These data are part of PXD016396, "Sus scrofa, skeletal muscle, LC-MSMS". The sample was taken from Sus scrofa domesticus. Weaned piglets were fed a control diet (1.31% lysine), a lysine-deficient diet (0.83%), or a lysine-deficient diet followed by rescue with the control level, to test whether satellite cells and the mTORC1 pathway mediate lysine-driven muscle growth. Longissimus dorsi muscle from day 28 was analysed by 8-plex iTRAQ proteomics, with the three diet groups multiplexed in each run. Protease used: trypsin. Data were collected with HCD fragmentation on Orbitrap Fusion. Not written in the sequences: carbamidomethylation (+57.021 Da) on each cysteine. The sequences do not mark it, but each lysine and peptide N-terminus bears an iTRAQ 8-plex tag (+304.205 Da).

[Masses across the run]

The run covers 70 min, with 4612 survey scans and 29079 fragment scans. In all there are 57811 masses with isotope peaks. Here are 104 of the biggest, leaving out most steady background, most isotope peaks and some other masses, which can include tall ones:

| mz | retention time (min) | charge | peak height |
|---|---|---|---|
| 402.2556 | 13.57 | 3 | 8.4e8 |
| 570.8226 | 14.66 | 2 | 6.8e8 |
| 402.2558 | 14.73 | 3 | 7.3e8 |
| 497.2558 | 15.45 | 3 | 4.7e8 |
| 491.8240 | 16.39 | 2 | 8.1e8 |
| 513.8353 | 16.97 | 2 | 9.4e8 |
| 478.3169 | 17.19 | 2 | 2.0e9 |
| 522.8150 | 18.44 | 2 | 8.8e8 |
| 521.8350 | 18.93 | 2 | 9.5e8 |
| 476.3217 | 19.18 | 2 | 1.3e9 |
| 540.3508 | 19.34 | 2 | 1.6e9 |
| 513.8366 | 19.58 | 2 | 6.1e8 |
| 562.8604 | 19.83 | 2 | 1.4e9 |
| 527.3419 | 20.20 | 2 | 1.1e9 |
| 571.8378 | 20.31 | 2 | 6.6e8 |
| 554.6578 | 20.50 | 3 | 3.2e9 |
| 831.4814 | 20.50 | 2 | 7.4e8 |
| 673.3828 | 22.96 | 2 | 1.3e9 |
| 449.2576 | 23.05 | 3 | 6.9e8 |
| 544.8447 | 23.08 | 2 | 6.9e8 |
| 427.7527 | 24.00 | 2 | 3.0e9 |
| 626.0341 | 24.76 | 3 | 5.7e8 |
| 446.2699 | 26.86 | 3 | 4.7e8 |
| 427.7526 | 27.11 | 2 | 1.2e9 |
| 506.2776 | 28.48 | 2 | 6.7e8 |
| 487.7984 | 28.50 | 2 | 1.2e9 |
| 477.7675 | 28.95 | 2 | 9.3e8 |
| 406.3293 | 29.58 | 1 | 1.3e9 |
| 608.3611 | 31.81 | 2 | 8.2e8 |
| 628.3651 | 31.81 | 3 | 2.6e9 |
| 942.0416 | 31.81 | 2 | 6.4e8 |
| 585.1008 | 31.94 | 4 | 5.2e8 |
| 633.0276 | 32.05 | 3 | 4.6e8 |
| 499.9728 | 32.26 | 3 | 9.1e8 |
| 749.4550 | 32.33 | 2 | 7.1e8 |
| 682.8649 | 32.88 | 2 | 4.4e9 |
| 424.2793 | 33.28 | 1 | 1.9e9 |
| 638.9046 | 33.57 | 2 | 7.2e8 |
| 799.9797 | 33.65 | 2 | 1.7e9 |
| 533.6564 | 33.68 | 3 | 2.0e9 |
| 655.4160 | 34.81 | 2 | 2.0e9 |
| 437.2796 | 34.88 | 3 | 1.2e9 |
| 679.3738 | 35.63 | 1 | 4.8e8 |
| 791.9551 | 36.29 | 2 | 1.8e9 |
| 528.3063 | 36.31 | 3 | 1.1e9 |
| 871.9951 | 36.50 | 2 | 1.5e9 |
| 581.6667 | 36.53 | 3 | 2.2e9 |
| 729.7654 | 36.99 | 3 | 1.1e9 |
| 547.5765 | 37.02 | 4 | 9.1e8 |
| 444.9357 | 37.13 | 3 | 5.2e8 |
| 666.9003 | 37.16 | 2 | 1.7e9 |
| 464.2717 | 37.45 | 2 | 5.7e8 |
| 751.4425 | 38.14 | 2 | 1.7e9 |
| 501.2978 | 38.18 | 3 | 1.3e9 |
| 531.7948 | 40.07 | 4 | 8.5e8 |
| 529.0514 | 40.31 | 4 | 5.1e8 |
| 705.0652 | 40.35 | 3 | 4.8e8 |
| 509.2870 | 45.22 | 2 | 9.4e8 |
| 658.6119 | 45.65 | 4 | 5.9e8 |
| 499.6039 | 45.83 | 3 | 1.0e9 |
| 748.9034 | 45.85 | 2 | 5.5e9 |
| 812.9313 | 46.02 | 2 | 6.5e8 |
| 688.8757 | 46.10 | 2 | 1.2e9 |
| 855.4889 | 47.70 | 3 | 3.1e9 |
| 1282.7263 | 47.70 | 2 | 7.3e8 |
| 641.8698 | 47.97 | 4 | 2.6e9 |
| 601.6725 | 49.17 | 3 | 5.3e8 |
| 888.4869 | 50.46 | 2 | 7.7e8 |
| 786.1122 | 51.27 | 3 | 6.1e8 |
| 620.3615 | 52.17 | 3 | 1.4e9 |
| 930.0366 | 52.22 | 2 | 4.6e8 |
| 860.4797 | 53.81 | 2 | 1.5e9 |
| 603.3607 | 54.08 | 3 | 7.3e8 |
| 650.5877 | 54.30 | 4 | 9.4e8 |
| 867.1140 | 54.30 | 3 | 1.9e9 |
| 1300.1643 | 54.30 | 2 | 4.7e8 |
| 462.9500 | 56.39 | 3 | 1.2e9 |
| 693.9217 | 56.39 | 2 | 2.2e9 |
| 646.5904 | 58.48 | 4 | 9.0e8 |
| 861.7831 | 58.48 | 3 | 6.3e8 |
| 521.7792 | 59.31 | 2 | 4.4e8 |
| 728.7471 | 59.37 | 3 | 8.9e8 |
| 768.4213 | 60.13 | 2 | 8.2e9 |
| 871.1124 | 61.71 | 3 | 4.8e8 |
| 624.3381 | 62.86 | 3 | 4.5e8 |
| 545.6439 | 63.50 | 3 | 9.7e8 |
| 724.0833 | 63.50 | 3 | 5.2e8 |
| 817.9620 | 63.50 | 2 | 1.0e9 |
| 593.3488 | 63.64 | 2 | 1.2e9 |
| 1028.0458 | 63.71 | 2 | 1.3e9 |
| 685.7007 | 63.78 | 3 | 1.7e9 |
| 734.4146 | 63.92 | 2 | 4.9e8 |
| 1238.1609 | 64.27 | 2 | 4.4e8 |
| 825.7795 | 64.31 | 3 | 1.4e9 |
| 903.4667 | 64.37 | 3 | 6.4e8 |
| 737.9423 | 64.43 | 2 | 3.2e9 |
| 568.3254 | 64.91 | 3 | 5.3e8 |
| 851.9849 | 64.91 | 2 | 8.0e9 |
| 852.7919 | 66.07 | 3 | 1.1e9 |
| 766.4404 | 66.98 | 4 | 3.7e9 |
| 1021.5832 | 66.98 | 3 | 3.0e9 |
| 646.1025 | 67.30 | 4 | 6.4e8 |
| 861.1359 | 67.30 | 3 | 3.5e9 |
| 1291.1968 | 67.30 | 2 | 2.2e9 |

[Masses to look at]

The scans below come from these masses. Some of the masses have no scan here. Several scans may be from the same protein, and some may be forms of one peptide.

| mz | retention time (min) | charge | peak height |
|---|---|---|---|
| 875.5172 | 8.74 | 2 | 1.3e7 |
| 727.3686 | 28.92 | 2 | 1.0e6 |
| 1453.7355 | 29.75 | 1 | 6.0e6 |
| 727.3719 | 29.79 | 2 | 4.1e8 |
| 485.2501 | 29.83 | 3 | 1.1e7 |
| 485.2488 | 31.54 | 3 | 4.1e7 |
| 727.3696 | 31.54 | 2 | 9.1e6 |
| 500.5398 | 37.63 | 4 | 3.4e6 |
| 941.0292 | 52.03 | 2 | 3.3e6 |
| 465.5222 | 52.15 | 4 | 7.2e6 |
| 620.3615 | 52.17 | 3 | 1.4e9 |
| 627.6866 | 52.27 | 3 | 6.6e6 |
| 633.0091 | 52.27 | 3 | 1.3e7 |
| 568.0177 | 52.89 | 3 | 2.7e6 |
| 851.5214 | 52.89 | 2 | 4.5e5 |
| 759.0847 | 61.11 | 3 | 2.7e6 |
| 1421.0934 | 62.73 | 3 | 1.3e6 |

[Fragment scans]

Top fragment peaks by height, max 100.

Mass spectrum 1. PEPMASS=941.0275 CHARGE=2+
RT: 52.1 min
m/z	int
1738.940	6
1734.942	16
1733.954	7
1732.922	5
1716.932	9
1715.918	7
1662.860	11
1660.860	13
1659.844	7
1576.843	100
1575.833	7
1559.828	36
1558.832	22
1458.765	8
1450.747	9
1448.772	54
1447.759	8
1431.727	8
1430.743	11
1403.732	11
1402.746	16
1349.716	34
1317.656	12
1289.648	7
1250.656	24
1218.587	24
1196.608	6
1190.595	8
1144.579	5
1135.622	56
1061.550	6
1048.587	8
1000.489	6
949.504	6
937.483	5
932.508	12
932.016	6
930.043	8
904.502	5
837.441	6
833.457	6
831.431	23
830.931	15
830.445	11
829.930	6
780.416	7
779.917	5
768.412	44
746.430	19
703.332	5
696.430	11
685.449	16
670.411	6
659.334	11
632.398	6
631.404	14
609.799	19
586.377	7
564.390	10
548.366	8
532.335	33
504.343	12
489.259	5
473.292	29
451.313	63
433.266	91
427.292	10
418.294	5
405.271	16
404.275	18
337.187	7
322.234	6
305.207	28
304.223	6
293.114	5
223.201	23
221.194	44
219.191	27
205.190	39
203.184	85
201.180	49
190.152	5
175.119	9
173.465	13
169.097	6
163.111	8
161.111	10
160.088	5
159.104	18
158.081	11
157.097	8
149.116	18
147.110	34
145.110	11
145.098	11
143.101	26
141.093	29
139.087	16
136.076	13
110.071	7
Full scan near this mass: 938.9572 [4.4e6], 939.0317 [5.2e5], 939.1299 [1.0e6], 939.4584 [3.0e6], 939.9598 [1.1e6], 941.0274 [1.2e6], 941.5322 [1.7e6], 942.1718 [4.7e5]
Ions assigned: 433.266 is b1 | 451.313 is y1 | 1135.622 is y7 | 1448.772 is y10 | 1349.716 is y9 | 532.335 is b2 | 1250.656 is y8 | 1218.587 is b8 | 746.430 is b4 | 1402.746 is a10 | 405.271 is a1 | 631.404 is b3 | 136.076 is immonium Y | 932.508 is parent-NH3 2+ | 1317.656 is b9 | 504.343 is a2 | 1430.743 is b10 | 564.390 is y2 | 1190.595 is a8 | 1048.587 is y6 | 932.016 is parent-H2O 2+ | 833.457 is b5 | 904.502 is b6
Interpretation: QVVDSAYEVIK with a sodium ion in place of a proton (+21.982 Da) (unlocalised)
Confidence: 90%

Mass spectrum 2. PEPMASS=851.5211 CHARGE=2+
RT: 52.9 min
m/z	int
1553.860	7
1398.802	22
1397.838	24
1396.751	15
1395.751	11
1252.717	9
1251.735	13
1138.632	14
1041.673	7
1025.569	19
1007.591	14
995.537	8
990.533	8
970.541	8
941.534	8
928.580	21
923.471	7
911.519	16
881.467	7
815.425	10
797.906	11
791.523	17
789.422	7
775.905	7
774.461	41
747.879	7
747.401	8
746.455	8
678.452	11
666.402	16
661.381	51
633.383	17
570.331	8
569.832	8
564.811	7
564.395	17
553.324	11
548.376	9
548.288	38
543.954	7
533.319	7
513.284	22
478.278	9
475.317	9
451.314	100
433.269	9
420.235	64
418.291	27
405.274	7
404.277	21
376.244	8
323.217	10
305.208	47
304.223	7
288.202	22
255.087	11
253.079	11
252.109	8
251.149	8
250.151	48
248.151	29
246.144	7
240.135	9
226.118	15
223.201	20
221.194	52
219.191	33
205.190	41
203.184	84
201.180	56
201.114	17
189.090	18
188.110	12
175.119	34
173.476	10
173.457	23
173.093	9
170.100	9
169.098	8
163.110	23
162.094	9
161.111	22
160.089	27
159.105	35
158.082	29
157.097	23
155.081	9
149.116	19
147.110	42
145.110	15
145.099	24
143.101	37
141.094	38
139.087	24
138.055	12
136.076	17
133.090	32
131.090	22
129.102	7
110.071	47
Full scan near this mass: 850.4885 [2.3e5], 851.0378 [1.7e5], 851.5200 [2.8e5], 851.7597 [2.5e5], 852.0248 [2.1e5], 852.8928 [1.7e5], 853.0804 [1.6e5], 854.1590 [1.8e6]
Ions assigned: 451.314 is y1 | 420.235 is b1 | 661.381 is b3 | 110.071 is immonium H | 305.208 is intact tag | 774.461 is b4 | 548.288 is b2 | 513.284 is b6 2+ | 928.580 is y5 | 1025.569 is b6 | 633.383 is a3 | 564.395 is y2 | 791.523 is y4 | 911.519 is b5 | 1138.632 is b7 | 1251.735 is b8 | 478.278 is internal LIHN | 570.331 is b7 2+ 13C | 569.832 is b7 2+ | 1041.673 is y6
Interpretation: DQLIHNLLK
Confidence: 99%

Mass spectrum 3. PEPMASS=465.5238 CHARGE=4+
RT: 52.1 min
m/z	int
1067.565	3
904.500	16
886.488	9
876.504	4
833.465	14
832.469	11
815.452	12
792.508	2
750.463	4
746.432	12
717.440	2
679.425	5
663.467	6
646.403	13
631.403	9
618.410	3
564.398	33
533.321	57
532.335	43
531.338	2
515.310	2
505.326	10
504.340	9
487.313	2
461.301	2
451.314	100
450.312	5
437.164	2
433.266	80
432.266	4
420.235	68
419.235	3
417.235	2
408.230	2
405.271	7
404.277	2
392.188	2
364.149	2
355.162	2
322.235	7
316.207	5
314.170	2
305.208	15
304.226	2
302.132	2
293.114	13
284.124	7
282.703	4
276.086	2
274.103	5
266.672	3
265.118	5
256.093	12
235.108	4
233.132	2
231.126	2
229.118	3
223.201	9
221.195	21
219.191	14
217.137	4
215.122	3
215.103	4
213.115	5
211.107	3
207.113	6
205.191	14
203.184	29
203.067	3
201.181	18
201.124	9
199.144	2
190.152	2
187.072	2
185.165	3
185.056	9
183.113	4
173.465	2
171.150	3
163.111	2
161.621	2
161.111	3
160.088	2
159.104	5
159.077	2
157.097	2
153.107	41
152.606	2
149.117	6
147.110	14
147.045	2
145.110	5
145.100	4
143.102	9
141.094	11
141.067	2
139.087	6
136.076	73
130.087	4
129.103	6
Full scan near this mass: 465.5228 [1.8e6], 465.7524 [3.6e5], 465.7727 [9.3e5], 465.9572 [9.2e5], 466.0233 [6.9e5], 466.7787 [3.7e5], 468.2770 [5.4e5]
Against scan 1, the neutral mass is about 21.97 Da lighter. The peaks in common include that scan's b1, b2, b3, b4, b5, b6, y1 and y2.
Ions assigned: 451.314 is y1 | 433.266 is b1 | 136.076 is immonium Y | 532.335 is b2 | 564.398 is y2 | 904.500 is b6 | 833.465 is b5 | 293.114 is internal YE | 746.432 is b4 | 256.093 is internal DSA-H2O | 815.452 is b5-H2O | 631.403 is b3 | 201.124 is internal EV-CO | 886.488 is b6-H2O | 504.340 is a2 | 185.056 is internal DS-H2O | 405.271 is a1 | 284.124 is internal VDS-H2O | 663.467 is y3 | 207.113 is internal AY-CO | 265.118 is internal YE-CO | 274.103 is internal DSA | 235.108 is internal AY | 876.504 is a6 | 215.103 is internal VD | 282.703 is y2 2+ | 203.067 is internal DS | 171.150 is internal VV-CO | 1067.565 is b7 | 229.118 is internal EV | 211.107 is internal EV-H2O | 515.310 is b2-NH3 | 364.149 is internal AYE | 792.508 is y4 | 199.144 is internal VV | 314.170 is internal VVD | 437.164 is internal DSAY | 302.132 is internal VDS
Interpretation: QVVDSAYEVIK
Confidence: 99%

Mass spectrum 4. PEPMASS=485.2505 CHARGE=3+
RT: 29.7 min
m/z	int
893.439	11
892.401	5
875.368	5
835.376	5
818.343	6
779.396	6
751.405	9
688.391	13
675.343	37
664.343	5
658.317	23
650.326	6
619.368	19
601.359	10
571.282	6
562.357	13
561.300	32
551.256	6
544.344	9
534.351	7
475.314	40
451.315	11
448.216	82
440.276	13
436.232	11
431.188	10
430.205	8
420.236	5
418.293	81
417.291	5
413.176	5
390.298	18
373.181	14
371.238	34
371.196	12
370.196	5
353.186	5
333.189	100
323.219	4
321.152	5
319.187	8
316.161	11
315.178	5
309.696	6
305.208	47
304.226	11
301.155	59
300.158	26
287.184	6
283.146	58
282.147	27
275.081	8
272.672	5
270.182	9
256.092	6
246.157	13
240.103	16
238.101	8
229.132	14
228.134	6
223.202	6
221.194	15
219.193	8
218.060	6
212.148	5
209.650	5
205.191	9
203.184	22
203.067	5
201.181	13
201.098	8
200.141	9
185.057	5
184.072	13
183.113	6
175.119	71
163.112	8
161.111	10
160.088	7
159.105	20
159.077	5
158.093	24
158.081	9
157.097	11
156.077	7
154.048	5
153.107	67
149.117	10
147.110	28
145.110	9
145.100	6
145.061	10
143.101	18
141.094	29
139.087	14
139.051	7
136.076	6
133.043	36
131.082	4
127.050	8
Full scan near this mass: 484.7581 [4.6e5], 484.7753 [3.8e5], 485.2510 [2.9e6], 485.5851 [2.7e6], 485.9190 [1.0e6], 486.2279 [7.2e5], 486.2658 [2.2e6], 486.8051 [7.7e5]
Ions assigned: 333.189 is y3 | 448.216 is y4 | 418.293 is b1 | 175.119 is y1 | 475.314 is b2 | 675.343 is y6 | 133.043 is immonium C(cam) | 561.300 is y5 | 158.093 is y1-NH3 | 658.317 is y6-NH3 | 619.368 is b4 | 390.298 is a1 | 229.132 is y2-NH3 | 246.157 is y2 | 562.357 is b3 | 893.439 is b6 | 316.161 is y3-NH3 | 145.061 is internal GS | 601.359 is b4-H2O | 431.188 is y4-NH3 | 544.344 is b3-H2O | 751.405 is a5 | 200.141 is internal NL-CO | 127.050 is internal GS-H2O | 430.205 is y4-H2O | 275.081 is internal CN | 534.351 is a3 | 779.396 is b5 | 228.134 is internal NL | 218.060 is internal GC | 818.343 is y7-NH3 | 835.376 is y7 | 875.368 is y8-NH3 | 159.077 is internal SA | 315.178 is y3-H2O | 203.067 is internal DS | 892.401 is y8 | 185.057 is internal DS-H2O | 131.082 is internal SA-CO
Interpretation: IGSGCNLDSAR
Confidence: 99%

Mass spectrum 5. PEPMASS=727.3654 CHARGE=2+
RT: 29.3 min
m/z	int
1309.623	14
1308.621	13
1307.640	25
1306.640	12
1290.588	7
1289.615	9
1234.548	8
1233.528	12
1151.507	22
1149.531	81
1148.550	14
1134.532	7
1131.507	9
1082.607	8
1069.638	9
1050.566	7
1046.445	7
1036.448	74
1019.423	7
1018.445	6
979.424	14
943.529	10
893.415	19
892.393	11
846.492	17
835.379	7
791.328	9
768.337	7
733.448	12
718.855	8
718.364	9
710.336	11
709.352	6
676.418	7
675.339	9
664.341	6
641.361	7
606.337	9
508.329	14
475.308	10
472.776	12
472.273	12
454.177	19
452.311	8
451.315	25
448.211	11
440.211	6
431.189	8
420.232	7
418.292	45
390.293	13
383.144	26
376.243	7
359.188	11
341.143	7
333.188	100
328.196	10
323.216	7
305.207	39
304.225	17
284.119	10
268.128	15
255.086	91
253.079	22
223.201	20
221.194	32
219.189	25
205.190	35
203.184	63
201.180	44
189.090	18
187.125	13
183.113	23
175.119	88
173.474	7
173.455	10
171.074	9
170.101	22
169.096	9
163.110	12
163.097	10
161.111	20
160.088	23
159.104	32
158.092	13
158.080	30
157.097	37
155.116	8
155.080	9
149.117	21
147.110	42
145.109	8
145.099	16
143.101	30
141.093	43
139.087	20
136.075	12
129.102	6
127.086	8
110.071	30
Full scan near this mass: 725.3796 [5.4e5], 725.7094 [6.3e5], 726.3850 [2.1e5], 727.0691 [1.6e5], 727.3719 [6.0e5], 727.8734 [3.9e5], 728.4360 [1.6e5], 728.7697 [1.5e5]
Same neutral mass as scan 4, in a different charge state and at about the same time. Shared peaks include scan 4's b1, y1, y3, y4, y6, y7 and y8.
Ions assigned: 333.188 is y3 | 175.119 is y1 | 1036.448 is y10 | 418.292 is b1 | 979.424 is y9 | 158.092 is y1-NH3 | 448.211 is y4 | 892.393 is y8 | 718.364 is parent-H2O 2+ | 675.339 is y6 | 431.189 is y4-NH3 | 718.855 is parent-NH3 2+ | 835.379 is y7 | 1019.423 is y10-NH3 | 1018.445 is y10-H2O
Interpretation: IGSGCNLDSAR
Confidence: 99%

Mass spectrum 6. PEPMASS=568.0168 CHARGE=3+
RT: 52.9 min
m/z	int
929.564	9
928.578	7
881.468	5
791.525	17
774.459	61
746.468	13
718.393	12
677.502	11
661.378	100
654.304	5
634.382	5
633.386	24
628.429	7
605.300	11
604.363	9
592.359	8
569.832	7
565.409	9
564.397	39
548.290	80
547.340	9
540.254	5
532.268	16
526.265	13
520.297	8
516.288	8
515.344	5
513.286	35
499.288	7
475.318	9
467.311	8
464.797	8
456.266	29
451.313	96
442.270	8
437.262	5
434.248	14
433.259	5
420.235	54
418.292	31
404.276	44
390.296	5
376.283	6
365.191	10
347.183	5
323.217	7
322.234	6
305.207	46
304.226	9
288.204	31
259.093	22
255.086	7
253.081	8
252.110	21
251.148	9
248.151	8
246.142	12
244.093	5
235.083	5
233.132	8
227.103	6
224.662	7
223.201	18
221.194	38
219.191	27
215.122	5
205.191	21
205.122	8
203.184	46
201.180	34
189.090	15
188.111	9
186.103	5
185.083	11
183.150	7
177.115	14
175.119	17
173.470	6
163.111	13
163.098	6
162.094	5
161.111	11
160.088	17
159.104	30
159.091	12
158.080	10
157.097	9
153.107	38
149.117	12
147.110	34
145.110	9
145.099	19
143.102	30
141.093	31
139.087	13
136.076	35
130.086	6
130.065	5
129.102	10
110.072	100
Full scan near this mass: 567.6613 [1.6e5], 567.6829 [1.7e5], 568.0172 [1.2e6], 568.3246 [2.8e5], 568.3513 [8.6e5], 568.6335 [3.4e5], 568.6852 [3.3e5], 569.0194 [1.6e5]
The same neutral mass as scan 2, at another charge and at about the same time. Shared peaks include scan 2's b3, b4, b6 2+, b7 2+, y1, y2, y4 and y5.
Ions assigned: 110.072 is immonium H | 661.378 is b3 | 451.313 is y1 | 548.290 is b2 | 774.459 is b4 | 420.235 is b1 | 564.397 is y2 | 513.286 is b6 2+ | 456.266 is b5 2+ | 633.386 is a3 | 791.525 is y4 | 746.468 is a4 | 365.191 is internal IHN | 520.297 is a2 | 464.797 is y5 2+ | 928.578 is y5 | 569.832 is b7 2+
Interpretation: DQLIHNLLK
Confidence: 99%

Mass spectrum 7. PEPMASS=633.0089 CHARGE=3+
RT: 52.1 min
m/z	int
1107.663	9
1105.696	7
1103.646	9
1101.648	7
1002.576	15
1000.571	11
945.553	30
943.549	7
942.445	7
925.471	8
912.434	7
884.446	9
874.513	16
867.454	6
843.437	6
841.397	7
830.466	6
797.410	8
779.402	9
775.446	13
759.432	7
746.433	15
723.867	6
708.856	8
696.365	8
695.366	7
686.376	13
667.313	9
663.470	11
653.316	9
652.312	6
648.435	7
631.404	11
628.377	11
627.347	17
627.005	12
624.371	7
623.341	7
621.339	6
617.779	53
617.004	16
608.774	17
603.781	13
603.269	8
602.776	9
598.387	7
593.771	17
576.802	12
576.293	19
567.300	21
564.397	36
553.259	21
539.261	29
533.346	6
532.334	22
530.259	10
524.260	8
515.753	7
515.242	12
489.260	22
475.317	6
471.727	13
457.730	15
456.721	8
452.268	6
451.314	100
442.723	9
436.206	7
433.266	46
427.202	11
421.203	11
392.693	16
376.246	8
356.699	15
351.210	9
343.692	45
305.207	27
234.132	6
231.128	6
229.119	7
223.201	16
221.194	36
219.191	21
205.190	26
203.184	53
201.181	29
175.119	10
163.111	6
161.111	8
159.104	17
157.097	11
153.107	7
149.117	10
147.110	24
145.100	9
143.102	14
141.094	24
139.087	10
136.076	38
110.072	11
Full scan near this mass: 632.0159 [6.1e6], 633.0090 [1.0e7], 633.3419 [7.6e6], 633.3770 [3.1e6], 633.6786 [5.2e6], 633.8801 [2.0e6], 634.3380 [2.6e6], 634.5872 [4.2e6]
Ions assigned: nothing assigned
Interpretation: none found

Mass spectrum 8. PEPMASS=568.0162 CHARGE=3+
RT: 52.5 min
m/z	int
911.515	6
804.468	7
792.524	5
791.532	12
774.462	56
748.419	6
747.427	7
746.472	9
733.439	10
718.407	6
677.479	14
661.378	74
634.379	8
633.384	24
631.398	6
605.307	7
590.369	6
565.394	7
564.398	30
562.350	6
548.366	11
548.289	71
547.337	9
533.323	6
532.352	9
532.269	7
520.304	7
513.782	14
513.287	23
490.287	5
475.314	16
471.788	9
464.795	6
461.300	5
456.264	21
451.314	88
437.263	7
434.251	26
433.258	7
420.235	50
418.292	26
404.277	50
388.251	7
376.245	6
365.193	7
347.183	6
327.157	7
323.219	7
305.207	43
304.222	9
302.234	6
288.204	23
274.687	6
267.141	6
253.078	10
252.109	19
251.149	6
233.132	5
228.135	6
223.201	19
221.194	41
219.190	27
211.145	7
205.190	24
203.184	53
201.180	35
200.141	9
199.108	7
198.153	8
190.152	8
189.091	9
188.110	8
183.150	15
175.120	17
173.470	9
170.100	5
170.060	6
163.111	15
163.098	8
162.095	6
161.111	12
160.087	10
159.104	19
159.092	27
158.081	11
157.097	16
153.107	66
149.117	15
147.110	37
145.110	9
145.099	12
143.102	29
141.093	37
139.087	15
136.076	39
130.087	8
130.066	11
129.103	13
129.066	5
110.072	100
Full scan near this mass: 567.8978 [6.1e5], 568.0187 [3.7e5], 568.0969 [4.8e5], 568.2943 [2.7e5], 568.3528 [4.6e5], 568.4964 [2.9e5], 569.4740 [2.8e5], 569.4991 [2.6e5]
The same neutral mass as scan 2, in a different charge state and at about the same time. Recurring here: scan 2's b2, b3, b4, b5, b6 2+, y1, y2 and y4.
Ions assigned: 110.072 is immonium H | 451.314 is y1 | 661.378 is b3 | 548.289 is b2 | 774.462 is b4 | 420.235 is b1 | 564.398 is y2 | 633.384 is a3 | 513.287 is b6 2+ | 456.264 is b5 2+ | 677.479 is y3 | 791.532 is y4 | 520.304 is a2 | 365.193 is internal IHN | 464.795 is y5 2+ | 562.350 is parent-NH3 3+ | 911.515 is b5
Interpretation: DQLIHNLLK
Confidence: 99%

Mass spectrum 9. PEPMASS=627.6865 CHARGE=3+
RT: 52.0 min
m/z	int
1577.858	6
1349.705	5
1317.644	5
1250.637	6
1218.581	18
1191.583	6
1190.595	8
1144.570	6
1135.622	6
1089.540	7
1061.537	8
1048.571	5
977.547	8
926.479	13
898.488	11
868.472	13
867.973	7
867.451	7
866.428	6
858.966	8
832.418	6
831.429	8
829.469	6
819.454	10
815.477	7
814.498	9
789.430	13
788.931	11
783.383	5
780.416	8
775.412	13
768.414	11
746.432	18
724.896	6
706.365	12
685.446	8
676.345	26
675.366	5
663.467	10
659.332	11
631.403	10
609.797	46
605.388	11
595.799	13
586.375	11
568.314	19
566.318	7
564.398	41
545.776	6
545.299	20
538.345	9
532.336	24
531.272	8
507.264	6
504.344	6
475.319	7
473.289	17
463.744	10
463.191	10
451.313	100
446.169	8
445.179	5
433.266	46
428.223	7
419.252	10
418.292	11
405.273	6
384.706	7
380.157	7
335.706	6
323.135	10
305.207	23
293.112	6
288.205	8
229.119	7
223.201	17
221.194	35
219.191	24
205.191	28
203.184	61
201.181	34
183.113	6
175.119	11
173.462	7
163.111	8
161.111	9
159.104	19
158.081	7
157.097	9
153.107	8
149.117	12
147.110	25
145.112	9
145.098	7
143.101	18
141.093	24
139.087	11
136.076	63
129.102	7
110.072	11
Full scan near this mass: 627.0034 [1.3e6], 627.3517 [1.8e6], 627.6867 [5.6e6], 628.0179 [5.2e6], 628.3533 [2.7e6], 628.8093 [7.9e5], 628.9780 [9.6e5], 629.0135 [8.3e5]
Ions assigned: nothing assigned
Interpretation: no peptide assigned

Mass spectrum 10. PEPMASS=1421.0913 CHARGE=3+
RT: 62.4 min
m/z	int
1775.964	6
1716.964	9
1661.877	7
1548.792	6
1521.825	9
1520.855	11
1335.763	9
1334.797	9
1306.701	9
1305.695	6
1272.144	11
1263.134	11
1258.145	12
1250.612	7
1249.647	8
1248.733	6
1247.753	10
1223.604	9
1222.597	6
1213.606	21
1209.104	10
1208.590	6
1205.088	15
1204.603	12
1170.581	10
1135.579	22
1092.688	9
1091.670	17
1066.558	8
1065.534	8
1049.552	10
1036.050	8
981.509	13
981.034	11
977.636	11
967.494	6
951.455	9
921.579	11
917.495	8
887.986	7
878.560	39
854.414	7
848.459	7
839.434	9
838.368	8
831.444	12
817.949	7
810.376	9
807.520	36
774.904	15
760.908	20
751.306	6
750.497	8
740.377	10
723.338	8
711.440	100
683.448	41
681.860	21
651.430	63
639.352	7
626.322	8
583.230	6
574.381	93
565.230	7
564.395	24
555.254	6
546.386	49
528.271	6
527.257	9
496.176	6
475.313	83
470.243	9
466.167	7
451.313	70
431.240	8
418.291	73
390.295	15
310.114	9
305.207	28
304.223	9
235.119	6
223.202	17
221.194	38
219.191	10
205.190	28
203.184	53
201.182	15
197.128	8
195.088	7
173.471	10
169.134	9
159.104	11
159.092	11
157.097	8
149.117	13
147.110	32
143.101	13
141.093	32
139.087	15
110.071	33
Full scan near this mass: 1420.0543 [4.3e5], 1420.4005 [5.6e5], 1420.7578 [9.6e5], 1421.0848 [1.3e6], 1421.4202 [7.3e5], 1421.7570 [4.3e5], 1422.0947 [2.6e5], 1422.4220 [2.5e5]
Ions assigned: 711.440 is b4 | 574.381 is b3 | 475.313 is b2 | 418.291 is b1 | 451.313 is y1 | 651.430 is y3 | 546.386 is a3 | 683.448 is a4 | 878.560 is y6 | 807.520 is y5 | 110.071 is immonium H | 564.395 is y2 | 1135.579 is b18 2+ | 1213.606 is b20-H2O 2+ | 681.860 is b10 2+ | 1091.670 is y8 | 774.904 is b11 2+ | 390.295 is a1 | 831.444 is b12 2+ | 921.579 is b6 | 159.092 is immonium W | 981.034 is b15 2+ | 1272.144 is b21 2+ | 977.636 is y7 | 1520.855 is y12 | 1263.134 is b21-H2O 2+ | 1247.753 is y10 | 1049.552 is b16 2+ | 1334.797 is y11 | 1306.701 is b9 13C | 169.134 is internal VP-CO | 310.114 is internal HGD | 1716.964 is y14 | 527.257 is internal PVWSG | 157.097 is internal GV | 750.497 is y4 | 197.128 is internal VP | 626.322 is internal PVWSGV | 887.986 is b13 2+ | 195.088 is internal HG | 1661.877 is b12 | 1305.695 is b9 | 1548.792 is b11 | 1222.597 is b20 2+ | 235.119 is internal HP
Interpretation: LGVHPLSCHGWILGEHGDSSVPVWSGVNVAGVSLK selected as M+2
Confidence: 99%

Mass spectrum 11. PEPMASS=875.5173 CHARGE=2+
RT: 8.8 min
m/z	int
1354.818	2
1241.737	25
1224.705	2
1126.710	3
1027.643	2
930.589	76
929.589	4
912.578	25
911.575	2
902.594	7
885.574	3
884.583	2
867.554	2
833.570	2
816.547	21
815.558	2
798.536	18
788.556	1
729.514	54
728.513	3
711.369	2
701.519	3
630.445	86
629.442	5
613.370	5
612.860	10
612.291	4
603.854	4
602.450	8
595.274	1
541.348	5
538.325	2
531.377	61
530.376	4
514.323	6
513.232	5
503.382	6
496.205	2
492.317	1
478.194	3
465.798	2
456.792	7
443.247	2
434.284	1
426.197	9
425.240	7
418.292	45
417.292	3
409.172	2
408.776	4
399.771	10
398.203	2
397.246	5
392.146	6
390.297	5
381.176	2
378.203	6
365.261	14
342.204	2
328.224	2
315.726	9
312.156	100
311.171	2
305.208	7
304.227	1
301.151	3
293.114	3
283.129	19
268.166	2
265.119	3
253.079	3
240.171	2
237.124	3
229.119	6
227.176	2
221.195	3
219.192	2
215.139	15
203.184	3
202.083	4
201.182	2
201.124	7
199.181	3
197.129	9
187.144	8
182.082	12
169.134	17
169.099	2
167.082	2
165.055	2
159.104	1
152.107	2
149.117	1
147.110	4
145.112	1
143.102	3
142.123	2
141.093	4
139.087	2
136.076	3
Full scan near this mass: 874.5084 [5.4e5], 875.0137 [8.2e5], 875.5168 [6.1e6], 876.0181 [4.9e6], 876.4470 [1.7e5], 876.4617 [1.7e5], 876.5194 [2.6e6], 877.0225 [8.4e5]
Ions assigned: 312.156 is internal PVD | 630.445 is b3 | 930.589 is b6 | 531.377 is b2 | 729.514 is b4 | 418.292 is b1 | 912.578 is b6-H2O | 1241.737 is b9 | 816.547 is b5 | 283.129 is y2 | 798.536 is b5-H2O | 169.134 is internal PV-CO | 215.139 is internal LT | 182.082 is y1 | 426.197 is internal NPVD | 197.129 is internal PV | 187.144 is internal LT-CO | 602.450 is a3 | 425.240 is internal PVDI | 201.124 is internal DI-CO | 902.594 is a6 | 229.119 is internal DI | 503.382 is a2 | 378.203 is y3-H2O | 390.297 is a1 | 202.083 is internal SN | 136.076 is immonium Y | 701.519 is a4 | 301.151 is internal VSN | 265.119 is y2-H2O | 199.181 is internal IL-CO | 1126.710 is b8 | 1027.643 is b7 | 227.176 is internal IL | 443.247 is internal DILT | 1224.705 is b9-NH3 | 328.224 is internal ILT | 398.203 is internal VSNP | 342.204 is internal DIL | 538.325 is internal PVDIL | 1354.818 is b10 | 311.171 is internal NPV | 788.556 is a5
Interpretation: LLVVSNPVDILTY
Confidence: 75%
Alternatives: IIVVSNPVDILTY [20%]
These differ only by I and L, which have the same mass.

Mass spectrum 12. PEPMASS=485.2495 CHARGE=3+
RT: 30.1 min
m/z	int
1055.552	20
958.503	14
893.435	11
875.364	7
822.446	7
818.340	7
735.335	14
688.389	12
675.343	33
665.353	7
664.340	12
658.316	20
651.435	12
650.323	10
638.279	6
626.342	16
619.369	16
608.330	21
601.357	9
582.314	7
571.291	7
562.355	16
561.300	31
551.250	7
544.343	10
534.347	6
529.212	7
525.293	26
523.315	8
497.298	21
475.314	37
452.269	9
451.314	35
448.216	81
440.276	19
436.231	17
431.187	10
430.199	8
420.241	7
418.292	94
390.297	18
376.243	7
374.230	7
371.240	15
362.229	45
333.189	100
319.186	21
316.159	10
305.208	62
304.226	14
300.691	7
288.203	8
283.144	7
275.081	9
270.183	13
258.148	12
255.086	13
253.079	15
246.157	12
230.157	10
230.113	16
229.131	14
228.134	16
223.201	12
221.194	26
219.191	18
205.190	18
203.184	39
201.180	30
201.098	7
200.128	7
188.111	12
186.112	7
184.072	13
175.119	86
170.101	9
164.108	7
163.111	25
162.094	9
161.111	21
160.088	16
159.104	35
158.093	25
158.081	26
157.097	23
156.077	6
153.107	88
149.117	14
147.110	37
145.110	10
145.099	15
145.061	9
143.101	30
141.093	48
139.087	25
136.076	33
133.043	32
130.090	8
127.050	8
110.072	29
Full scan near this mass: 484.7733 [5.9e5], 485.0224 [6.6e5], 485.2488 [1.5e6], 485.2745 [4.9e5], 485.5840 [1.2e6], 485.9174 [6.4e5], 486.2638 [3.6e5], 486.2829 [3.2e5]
The same precursor as scan 4 and at about the same time. The peaks in common include scan 4's b3, b4, y1, y2, y3, y4, y5 and y6.
Ions assigned: 333.189 is y3 | 418.292 is b1 | 175.119 is y1 | 448.216 is y4 | 475.314 is b2 | 675.343 is y6 | 133.043 is immonium C(cam) | 561.300 is y5 | 158.093 is y1-NH3 | 658.316 is y6-NH3 | 619.369 is b4 | 562.355 is b3 | 229.131 is y2-NH3 | 246.157 is y2 | 316.159 is y3-NH3 | 431.187 is y4-NH3 | 544.343 is b3-H2O | 601.357 is b4-H2O | 875.364 is y8-NH3 | 818.340 is y7-NH3
Interpretation: IGSGCNLDSAR
Confidence: 99%

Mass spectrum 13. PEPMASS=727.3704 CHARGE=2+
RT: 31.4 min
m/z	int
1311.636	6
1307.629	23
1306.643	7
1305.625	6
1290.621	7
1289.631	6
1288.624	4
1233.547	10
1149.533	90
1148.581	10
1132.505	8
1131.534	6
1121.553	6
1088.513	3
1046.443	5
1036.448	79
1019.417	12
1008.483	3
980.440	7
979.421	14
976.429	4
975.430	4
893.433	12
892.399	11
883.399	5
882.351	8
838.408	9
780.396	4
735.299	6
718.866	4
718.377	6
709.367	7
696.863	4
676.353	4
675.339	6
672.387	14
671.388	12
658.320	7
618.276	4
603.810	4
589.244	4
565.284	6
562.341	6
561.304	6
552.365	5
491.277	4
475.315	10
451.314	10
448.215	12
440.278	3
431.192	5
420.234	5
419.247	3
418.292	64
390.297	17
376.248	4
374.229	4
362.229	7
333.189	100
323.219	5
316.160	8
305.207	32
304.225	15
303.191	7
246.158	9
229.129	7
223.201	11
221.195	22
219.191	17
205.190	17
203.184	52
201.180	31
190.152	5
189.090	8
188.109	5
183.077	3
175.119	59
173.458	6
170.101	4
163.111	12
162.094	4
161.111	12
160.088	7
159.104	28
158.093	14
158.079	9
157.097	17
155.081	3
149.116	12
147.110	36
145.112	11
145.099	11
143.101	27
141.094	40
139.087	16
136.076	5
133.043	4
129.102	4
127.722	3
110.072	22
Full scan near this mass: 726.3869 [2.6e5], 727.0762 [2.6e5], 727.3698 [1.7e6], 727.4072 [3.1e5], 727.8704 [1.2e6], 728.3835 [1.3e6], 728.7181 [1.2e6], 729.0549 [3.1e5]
Same neutral mass as scan 12, at another charge. Shared peaks include that scan's b2, b3, y1, y2, y3, y4, y5 and y6.
Ions assigned: 333.189 is y3 | 1036.448 is y10 | 418.292 is b1 | 175.119 is y1 | 390.297 is a1 | 158.093 is y1-NH3 | 979.421 is y9 | 893.433 is b6 | 448.215 is y4 | 1019.417 is y10-NH3 | 892.399 is y8 | 475.315 is b2 | 246.158 is y2 | 316.160 is y3-NH3 | 229.129 is y2-NH3 | 658.320 is y6-NH3 | 675.339 is y6 | 1121.553 is b8 | 562.341 is b3 | 561.304 is y5 | 718.377 is parent-H2O 2+ | 431.192 is y4-NH3 | 133.043 is immonium C(cam) | 718.866 is parent-NH3 2+
Interpretation: IGSGCNLDSAR
Confidence: 99%

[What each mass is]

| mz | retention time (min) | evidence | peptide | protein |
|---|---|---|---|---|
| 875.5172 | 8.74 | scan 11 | LLVVSNPVDILTY (I or L uncertain) | LDHA (or a close relative) |
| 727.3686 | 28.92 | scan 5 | IGSGCNLDSAR | LDHA (or a close relative) |
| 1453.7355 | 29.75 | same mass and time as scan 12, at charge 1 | IGSGCNLDSAR | LDHA (or a close relative) |
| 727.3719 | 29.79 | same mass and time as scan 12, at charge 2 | IGSGCNLDSAR | LDHA (or a close relative) |
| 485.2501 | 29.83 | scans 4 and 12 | IGSGCNLDSAR | LDHA (or a close relative) |
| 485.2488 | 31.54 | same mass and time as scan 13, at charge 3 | IGSGCNLDSAR | LDHA (or a close relative) |
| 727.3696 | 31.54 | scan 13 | IGSGCNLDSAR | LDHA (or a close relative) |
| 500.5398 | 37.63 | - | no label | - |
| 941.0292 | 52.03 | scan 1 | QVVDSAYEVIK + a sodium ion in place of a proton (+21.982 Da) (site open) | LDHA |
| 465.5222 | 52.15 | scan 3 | QVVDSAYEVIK | LDHA |
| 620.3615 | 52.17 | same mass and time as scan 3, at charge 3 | QVVDSAYEVIK | LDHA |
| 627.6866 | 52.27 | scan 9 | no label | - |
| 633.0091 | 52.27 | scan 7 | no label | - |
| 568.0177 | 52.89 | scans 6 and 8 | DQLIHNLLK | LDHA |
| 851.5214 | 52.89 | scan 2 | DQLIHNLLK | LDHA |
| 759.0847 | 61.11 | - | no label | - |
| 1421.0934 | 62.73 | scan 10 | LGVHPLSCHGWILGEHGDSSVPVWSGVNVAGVSLK selected as M+2 | LDHA |

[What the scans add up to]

- Scans 1, 2, 3, 4, 5, 6, 8, 10, 11, 12 and 13: 5 peptides of L-lactate dehydrogenase A chain (LDHA, P00339). These scans cover residues 6-14, 133-145, 159-169, 178-212 and 233-243 of its 332 residues. 2 of the peptides could also come from a close relative.